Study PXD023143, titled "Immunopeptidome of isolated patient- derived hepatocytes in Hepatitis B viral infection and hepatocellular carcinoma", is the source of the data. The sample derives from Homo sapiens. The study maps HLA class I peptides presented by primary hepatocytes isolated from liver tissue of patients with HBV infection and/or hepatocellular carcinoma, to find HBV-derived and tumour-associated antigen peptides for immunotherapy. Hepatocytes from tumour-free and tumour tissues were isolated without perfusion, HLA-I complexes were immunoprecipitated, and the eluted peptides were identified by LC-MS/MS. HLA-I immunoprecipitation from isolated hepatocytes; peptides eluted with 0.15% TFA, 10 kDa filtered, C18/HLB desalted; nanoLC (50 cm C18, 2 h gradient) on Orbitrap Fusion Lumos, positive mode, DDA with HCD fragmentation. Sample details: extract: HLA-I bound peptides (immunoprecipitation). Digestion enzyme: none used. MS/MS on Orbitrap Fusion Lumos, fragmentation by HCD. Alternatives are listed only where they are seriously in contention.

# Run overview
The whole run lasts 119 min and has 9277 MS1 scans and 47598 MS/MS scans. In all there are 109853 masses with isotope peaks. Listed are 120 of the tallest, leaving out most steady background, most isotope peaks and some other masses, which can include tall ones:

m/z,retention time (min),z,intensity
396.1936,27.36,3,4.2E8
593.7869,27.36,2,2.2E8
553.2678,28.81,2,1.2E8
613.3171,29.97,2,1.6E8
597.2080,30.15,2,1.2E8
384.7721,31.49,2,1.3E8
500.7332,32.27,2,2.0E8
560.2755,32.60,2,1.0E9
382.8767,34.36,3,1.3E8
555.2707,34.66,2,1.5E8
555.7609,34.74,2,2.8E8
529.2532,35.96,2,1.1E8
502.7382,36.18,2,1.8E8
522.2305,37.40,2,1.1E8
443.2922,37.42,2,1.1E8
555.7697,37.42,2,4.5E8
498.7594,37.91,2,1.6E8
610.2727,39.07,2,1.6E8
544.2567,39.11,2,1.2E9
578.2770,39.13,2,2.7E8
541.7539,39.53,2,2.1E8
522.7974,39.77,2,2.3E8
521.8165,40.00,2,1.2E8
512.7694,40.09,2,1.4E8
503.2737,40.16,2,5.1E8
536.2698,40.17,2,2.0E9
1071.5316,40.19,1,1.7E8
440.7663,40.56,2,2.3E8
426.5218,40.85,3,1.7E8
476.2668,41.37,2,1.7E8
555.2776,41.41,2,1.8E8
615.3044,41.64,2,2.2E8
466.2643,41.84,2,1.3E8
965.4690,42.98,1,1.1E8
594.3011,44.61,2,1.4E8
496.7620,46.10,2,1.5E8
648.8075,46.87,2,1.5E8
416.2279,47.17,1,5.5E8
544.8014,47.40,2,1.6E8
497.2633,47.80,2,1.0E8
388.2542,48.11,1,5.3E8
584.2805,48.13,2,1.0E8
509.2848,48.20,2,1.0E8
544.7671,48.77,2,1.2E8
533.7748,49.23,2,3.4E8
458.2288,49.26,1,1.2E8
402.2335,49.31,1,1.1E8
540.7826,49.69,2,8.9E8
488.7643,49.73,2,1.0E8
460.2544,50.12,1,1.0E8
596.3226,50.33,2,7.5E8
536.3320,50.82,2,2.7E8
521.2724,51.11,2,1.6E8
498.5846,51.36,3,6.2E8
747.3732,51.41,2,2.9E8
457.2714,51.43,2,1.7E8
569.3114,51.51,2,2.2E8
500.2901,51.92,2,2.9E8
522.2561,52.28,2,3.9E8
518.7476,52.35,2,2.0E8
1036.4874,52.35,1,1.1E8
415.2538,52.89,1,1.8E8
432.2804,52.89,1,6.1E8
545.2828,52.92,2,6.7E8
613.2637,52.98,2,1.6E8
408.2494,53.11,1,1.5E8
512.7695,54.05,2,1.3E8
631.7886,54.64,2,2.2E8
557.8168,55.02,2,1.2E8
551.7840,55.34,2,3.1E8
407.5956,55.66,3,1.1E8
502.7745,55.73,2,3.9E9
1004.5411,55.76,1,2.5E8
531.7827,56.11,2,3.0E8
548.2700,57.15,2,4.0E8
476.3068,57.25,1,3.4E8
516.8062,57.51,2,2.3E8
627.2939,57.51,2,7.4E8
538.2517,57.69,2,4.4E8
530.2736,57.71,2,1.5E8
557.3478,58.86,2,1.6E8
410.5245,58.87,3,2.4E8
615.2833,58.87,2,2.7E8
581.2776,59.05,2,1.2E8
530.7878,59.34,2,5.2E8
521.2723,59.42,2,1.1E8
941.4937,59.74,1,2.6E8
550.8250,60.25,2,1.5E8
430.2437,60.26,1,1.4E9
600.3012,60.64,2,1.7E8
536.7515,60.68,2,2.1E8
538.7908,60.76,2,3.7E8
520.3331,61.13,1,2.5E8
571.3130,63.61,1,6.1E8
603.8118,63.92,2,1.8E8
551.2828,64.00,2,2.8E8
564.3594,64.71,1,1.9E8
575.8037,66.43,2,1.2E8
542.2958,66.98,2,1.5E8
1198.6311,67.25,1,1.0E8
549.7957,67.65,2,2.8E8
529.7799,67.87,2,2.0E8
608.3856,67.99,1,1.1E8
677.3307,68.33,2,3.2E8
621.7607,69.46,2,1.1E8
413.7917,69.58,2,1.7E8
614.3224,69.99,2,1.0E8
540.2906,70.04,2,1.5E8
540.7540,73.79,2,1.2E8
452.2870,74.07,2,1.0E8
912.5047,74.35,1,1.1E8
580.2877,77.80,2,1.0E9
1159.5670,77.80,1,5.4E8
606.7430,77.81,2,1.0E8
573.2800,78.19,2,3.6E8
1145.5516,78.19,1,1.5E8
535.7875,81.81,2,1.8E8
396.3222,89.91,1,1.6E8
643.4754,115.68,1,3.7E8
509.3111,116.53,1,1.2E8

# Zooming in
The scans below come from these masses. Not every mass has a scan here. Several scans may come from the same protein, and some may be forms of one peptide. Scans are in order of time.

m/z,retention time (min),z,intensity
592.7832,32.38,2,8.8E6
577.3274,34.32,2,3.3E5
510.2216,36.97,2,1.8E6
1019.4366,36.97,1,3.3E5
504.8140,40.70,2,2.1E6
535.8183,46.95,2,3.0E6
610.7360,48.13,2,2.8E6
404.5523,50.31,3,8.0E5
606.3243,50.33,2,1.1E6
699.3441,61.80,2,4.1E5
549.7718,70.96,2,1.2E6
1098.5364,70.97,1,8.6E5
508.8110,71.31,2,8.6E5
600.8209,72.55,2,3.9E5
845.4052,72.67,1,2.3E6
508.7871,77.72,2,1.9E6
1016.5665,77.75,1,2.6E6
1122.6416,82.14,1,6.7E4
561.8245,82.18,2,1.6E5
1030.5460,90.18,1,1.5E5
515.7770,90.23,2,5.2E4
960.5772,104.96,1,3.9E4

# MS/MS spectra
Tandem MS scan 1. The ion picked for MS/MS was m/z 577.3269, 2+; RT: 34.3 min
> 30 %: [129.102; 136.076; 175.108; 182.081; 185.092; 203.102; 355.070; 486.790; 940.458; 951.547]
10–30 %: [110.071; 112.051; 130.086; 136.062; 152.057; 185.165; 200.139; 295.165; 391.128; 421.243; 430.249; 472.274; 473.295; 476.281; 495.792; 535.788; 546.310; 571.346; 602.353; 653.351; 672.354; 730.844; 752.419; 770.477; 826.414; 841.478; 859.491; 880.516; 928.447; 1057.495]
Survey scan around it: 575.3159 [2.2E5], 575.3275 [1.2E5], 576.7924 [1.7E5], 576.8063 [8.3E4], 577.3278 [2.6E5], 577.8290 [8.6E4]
Ranking:
- TTAKVTKELY [confident, 99%]
Protein: Transcriptional regulator ATRX (ATRX, P46100)
Peak annotations: 136.076 Imm-Y, 175.108 a2, 182.081 y1, 185.092 b2-H2O, 200.139 internal-AK, 203.102 b2, 295.165 y2, 421.243 b8-H2O++, 430.249 b8++, 472.274 internal-TKEL, 476.281 y8++, 486.790 b9++, 602.353 b6, 653.351 y5, 752.419 y6, 841.478 b8-H2O, 859.491 b8, 880.516 y7, 951.547 y8

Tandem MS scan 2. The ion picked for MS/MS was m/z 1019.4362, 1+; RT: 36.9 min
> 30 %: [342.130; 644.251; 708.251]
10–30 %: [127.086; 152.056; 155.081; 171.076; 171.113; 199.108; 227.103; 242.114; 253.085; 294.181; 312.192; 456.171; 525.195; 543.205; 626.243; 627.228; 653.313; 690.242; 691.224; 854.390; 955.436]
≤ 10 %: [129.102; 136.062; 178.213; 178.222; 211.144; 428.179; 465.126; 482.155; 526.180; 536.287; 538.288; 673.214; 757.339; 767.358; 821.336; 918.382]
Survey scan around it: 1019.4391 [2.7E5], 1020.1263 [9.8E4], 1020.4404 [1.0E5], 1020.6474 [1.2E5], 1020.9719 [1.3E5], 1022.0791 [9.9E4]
Ranking:
- TPLPEDNSM(ox) [confident, 99%]
Protein: DNA-dependent protein kinase catalytic subunit (PRKDC, P78527)
Peak annotations: 171.113 a2, 199.108 b2, 211.144 internal-PL, 227.103 internal-PE, 253.085 y2, 312.192 b3, 342.130 internal-PED, 456.171 internal-PEDN, 465.126 y4-NH3, 482.155 y4, 538.288 b5, 543.205 internal-PEDNS, 644.251 y6-CH4SO, 653.313 b6, 690.242 y6-H2O, 691.224 y6-NH3, 708.251 y6, 757.339 y7-CH4SO, 767.358 b7, 821.336 y7, 854.390 b8, 918.382 y8, 955.436 parent-CH4SO

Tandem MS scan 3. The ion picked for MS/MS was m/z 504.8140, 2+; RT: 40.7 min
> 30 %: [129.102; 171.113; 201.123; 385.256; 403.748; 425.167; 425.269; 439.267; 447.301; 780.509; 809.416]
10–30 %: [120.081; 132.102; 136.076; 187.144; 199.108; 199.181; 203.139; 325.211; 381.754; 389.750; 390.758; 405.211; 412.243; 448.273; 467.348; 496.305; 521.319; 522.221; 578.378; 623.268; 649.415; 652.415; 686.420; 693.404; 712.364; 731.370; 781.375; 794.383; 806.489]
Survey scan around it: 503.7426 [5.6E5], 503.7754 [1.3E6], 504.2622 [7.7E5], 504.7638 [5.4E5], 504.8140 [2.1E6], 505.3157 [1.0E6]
Ranking:
- DIKKAHLAL [confident, 99%]
Protein: Transcriptional regulator ATRX (ATRX, P46100)
Peak annotations: 132.102 y1, 201.123 a2, 203.139 y2, 390.758 y7++, 403.748 b7++, 439.267 b8++, 447.301 y8++, 496.305 parent-NH3++, 652.415 y6, 693.404 b6, 780.509 y7, 806.489 b7

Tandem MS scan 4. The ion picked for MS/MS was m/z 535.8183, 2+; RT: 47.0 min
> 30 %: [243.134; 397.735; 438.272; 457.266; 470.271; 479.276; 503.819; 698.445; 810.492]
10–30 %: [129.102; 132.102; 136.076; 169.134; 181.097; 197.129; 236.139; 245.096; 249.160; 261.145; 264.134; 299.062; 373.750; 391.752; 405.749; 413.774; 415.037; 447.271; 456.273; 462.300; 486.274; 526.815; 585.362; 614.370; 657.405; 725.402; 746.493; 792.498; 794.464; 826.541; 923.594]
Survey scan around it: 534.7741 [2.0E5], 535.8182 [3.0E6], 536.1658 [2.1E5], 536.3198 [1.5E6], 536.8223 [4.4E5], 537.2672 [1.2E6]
Ranking:
- M(ox)PKLKPVEL [confident, 99%]
Protein: DNA-dependent protein kinase catalytic subunit (PRKDC, P78527)
Peak annotations: 132.102 y1, 169.134 internal-PV-CO, 181.097 b2-CH4SO, 197.129 internal-PV, 243.134 y2-H2O, 245.096 b2, 261.145 y2, 405.749 b7++, 413.774 y7++, 457.266 y4, 462.300 y8++, 470.271 b8++, 486.274 b4, 503.819 parent-CH4SO++, 526.815 parent-H2O++, 585.362 y5, 614.370 b5, 698.445 y6, 746.493 b7-CH4SO, 810.492 b7, 826.541 y7, 923.594 y8

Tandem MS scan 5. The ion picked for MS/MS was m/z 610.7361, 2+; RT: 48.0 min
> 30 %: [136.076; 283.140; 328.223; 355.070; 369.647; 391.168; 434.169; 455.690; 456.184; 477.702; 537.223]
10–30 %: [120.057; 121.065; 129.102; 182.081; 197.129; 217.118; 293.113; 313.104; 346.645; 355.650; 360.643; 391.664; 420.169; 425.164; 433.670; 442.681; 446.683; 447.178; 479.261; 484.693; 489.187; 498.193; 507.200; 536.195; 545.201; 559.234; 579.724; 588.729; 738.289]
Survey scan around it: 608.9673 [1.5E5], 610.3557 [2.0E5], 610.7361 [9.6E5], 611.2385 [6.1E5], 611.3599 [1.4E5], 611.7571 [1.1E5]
Ranking: unknown

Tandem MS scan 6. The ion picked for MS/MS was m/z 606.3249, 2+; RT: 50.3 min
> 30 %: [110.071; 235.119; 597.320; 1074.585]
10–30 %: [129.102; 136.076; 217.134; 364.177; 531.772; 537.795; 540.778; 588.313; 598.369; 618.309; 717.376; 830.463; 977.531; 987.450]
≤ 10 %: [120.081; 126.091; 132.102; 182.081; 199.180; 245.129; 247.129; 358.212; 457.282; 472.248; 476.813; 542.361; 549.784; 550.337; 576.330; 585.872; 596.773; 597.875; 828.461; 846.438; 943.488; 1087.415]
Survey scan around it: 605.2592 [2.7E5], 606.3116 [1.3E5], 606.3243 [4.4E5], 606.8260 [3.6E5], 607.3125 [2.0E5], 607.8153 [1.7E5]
Ranking:
- HPFLVKGGEDL [confident, 99%]
Protein: DNA-dependent protein kinase catalytic subunit (PRKDC, P78527)
Peak annotations: 110.071 Imm-H, 120.081 Imm-F, 132.102 y1, 217.134 internal-PF-CO, 235.119 b2, 245.129 internal-PF, 247.129 y2, 358.212 internal-PFL, 364.177 b3-H2O, 457.282 internal-PFLV, 531.772 b10-H2O++, 537.795 y10++, 540.778 b10++, 576.330 b5-H2O, 597.320 parent-H2O++, 618.309 y6, 717.376 y7, 830.463 y8, 977.531 y9, 1074.585 y10

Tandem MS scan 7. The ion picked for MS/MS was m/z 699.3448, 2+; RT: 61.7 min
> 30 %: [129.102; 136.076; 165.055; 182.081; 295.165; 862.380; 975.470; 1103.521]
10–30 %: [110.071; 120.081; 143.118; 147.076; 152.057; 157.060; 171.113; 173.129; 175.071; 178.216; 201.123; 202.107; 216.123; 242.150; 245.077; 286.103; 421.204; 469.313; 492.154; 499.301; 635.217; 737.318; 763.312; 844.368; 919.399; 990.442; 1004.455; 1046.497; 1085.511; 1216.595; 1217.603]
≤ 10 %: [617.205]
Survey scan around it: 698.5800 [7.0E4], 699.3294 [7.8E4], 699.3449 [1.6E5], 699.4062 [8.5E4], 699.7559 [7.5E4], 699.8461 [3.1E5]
Ranking:
- SSEDSEKVIAGLY [confident, 99%]
Protein: DNA-dependent protein kinase catalytic subunit (PRKDC, P78527)
Peak annotations: 136.076 Imm-Y, 143.118 internal-GL-CO, 147.076 a2, 157.060 b2-H2O, 171.113 internal-GL, 175.071 b2, 182.081 y1, 242.150 internal-IAG, 245.077 internal-ED, 286.103 b3-H2O, 295.165 y2, 617.205 b6-H2O, 635.217 b6, 763.312 b7, 844.368 b8-H2O, 862.380 b8, 975.470 b9, 1046.497 b10, 1085.511 b11-H2O, 1103.521 b11, 1216.595 b12, 1217.603 b12 13C

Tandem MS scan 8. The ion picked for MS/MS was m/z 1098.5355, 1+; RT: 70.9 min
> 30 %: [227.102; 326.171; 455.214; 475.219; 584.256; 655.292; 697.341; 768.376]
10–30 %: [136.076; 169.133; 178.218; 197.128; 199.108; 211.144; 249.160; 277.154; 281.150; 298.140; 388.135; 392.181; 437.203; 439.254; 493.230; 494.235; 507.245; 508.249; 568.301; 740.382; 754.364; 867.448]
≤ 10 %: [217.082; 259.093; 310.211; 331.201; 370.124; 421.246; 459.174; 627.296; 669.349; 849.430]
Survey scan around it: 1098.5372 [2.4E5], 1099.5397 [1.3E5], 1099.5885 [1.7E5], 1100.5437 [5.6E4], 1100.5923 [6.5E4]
Ranking:
- YLDTVPEVY [confident, 99%]
Protein: DNA-dependent protein kinase catalytic subunit (PRKDC, P78527)
Peak annotations: 136.076 Imm-Y, 249.160 a2, 277.154 b2, 281.150 y2, 392.181 b3, 475.219 b4-H2O, 493.230 b4, 507.245 y4

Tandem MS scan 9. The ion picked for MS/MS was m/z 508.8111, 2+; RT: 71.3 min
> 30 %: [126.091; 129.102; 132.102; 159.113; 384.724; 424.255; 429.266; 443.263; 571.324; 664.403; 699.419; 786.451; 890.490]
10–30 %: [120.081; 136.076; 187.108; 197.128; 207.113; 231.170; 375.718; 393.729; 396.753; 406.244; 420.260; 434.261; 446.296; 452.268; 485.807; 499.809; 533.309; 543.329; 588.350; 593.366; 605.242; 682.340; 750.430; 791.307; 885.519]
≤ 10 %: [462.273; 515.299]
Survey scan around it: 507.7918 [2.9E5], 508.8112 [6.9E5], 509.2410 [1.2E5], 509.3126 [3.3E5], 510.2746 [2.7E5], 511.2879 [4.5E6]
Ranking:
- (pyro)-QLKAFKSVL [confident, 99%]
Protein: Transcriptional regulator ATRX (ATRX, P46100)
Peak annotations: 120.081 Imm-F, 132.102 y1, 159.113 internal-SV-CO, 187.108 internal-SV, 197.128 a2, 207.113 b2-H2O, 231.170 y2, 384.724 b7-H2O++, 393.729 b7++, 396.753 y7++, 406.244 b4-H2O, 424.255 b4, 434.261 b8-H2O++, 443.263 b8++, 446.296 y4, 462.273 internal-FKSV, 499.809 parent-H2O++, 543.329 a5, 571.324 b5, 593.366 y5, 664.403 y6, 699.419 b6, 786.451 b7, 885.519 b8

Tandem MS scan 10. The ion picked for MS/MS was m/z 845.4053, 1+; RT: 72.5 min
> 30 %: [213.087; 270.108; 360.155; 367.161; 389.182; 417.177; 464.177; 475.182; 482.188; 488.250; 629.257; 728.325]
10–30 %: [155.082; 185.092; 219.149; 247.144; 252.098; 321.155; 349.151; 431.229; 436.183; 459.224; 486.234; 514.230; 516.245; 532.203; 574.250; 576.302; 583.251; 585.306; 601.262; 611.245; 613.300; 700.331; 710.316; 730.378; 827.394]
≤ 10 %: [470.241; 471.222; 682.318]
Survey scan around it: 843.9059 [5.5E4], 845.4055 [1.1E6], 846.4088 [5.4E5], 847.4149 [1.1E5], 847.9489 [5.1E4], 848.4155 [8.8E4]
Ranking:
- DPGPDFVV [confident, 99%]
Protein: Transcriptional regulator ATRX (ATRX, P46100)
Peak annotations: 155.082 internal-PG, 185.092 a2, 213.087 b2, 219.149 internal-FV-CO, 247.144 internal-FV, 270.108 b3, 349.151 b4-H2O, 360.155 internal-PDF, 367.161 b4, 417.177 internal-GPDF, 459.224 internal-PDFV, 464.177 b5-H2O, 482.188 b5, 514.230 internal-PGPDF, 576.302 y5, 601.262 a6, 611.245 b6-H2O, 613.300 internal-PGPDFV, 629.257 b6, 700.331 a7, 710.316 b7-H2O, 728.325 b7, 730.378 y7, 827.394 parent-H2O

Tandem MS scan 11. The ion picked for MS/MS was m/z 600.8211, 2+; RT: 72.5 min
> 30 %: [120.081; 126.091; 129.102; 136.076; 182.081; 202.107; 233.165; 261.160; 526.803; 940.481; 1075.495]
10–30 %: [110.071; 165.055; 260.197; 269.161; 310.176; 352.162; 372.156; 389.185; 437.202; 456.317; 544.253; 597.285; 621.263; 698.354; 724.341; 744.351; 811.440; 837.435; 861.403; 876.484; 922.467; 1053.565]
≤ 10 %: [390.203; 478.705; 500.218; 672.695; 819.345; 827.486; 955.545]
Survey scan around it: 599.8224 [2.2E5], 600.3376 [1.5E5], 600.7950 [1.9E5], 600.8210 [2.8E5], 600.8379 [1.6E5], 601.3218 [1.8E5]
Ranking:
- FLELM(ox)QLKY [confident, 99%]
Protein: Saccharopine dehydrogenase-like oxidoreductase (SCCPDH, Q8NBX0)
Peak annotations: 120.081 Imm-F, 136.076 Imm-Y, 182.081 y1, 233.165 a2, 261.160 b2, 310.176 y2, 389.185 internal-LM(ox)Q, 390.203 b3, 698.354 y5, 811.440 y6, 876.484 y7-CH4SO, 922.467 y7-H2O, 940.481 y7, 1053.565 y8

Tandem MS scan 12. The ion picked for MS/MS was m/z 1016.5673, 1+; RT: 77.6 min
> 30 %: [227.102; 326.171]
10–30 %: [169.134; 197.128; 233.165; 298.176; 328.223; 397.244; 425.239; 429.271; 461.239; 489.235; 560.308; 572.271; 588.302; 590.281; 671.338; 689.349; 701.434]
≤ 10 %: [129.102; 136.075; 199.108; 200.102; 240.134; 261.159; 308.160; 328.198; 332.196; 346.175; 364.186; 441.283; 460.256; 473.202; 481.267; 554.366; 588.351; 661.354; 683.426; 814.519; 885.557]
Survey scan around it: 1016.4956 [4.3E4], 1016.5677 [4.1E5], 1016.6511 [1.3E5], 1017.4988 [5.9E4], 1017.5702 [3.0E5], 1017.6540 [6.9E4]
Ranking:
- VPEVYTPVL [confident, 99%]
Protein: DNA-dependent protein kinase catalytic subunit (PRKDC, P78527)
Peak annotations: 136.075 Imm-Y, 169.134 a2, 197.128 b2, 199.108 internal-TP, 227.102 internal-PE, 298.176 a3, 326.171 b3, 328.223 y3, 346.175 internal-VYT-H2O, 364.186 internal-VYT, 397.244 a4, 425.239 b4, 429.271 y4, 461.239 internal-VYTP, 489.235 internal-PEVY, 560.308 a5, 588.302 b5, 590.281 internal-PEVYT, 661.354 a6, 671.338 b6-H2O, 689.349 b6

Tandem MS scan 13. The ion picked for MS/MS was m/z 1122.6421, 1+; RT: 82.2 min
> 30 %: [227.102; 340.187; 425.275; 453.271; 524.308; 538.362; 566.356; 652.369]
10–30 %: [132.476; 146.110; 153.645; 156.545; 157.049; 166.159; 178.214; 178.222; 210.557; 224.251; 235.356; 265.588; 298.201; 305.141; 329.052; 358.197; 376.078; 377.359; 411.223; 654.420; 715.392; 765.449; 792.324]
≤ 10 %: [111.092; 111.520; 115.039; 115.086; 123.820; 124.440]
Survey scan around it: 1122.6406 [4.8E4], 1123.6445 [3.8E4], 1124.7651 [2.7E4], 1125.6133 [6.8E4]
Ranking:
- IPELIAQPEL [probable, 90%]
Protein: Integrator complex subunit 2 (INTS2, Q9H0H0)
Peak annotations: 340.187 b3, 358.197 y3, 425.275 a4, 453.271 b4, 524.308 internal-PELIA, 538.362 a5, 566.356 b5, 652.369 y6-H2O, 765.449 b7

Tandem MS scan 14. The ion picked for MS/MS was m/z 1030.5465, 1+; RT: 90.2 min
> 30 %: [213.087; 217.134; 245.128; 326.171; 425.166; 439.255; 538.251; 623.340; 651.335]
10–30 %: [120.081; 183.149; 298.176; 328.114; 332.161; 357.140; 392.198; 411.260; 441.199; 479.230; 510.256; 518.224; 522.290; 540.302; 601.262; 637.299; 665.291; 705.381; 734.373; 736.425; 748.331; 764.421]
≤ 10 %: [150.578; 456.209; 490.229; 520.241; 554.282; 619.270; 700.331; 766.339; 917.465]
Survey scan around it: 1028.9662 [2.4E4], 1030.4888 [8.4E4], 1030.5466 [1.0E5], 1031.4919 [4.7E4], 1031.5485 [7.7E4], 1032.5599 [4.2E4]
Ranking:
- IPDPDILTF [confident, 99%]
Protein: Protein phosphatase 1L (PPM1L, Q5SGD2)
Peak annotations: 120.081 Imm-F, 183.149 a2, 298.176 a3, 326.171 b3, 328.114 internal-DPD, 425.166 internal-PDPD, 439.255 internal-PDIL, 441.199 internal-DPDI, 510.256 a5, 520.241 b5-H2O, 538.251 b5, 540.302 internal-PDILT, 623.340 a6, 651.335 b6, 705.381 y6, 736.425 a7, 764.421 b7, 917.465 y8
Probably mixed in: FPFSGETVF (1+, m/z 1030.49): 245.128 b2, 392.198 b3, 479.230 b4, 665.291 b6, 766.339 b7

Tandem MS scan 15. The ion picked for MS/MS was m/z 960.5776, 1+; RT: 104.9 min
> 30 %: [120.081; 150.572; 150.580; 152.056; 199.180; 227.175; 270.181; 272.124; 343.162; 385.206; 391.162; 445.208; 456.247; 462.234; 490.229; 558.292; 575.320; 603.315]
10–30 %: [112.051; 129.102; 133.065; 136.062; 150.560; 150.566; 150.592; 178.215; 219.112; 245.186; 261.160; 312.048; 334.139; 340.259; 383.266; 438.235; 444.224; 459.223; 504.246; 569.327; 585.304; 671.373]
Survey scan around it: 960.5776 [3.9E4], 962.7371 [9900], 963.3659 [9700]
Ranking:
- FADGVILLL [confident, 99%]
Protein: Gamma-parvin (PARVG, Q9HBI0)
Peak annotations: 120.081 Imm-F, 219.112 b2, 227.175 y2-H2O, 245.186 y2, 270.181 internal-GVI, 272.124 internal-DGV, 334.139 b3, 340.259 y3-H2O, 343.162 internal-ADGV, 383.266 internal-GVIL, 385.206 internal-DGVI, 391.162 b4, 462.234 a5, 490.229 b5, 575.320 a6, 585.304 b6-H2O, 603.315 b6

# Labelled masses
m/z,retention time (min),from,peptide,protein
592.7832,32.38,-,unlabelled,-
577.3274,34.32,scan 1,TTAKVTKELY,ATRX
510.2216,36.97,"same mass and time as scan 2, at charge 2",TPLPEDNSM(ox),PRKDC
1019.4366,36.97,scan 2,TPLPEDNSM(ox),PRKDC
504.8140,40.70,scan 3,DIKKAHLAL,ATRX
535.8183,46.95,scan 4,M(ox)PKLKPVEL,PRKDC
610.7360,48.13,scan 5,unlabelled,-
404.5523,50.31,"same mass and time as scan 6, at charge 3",HPFLVKGGEDL,PRKDC
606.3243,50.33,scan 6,HPFLVKGGEDL,PRKDC
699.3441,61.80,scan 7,SSEDSEKVIAGLY,PRKDC
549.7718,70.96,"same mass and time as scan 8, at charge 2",YLDTVPEVY,PRKDC
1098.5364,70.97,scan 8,YLDTVPEVY,PRKDC
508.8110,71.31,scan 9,(pyro)-QLKAFKSVL,ATRX
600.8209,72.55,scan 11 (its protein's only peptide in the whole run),FLELM(ox)QLKY,SCCPDH (rests on one peptide)
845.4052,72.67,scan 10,DPGPDFVV,ATRX
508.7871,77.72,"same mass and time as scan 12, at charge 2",VPEVYTPVL,PRKDC
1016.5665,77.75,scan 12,VPEVYTPVL,PRKDC
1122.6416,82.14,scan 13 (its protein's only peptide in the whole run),IPELIAQPEL,INTS2 (rests on one peptide)
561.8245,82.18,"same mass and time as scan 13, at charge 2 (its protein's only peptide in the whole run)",IPELIAQPEL,INTS2 (rests on one peptide)
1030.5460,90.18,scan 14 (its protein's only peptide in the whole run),IPDPDILTF,PPM1L (rests on one peptide)
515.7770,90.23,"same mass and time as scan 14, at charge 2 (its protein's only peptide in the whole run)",IPDPDILTF,PPM1L (rests on one peptide)
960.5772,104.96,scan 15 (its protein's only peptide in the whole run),FADGVILLL,PARVG (rests on one peptide)

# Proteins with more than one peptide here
- Scans 1, 3, 9 and 10: 4 peptides of Transcriptional regulator ATRX (ATRX, P46100). These scans cover residues 391-399, 401-409, 578-587 and 1710-1717 of its 2492 residues.
- Scans 2, 4, 6, 7, 8 and 12: 6 peptides of DNA-dependent protein kinase catalytic subunit (PRKDC, P78527). These scans cover residues 423-435, 2443-2451, 3198-3206, 3366-3378 and 3748-3758 of its 4128 residues.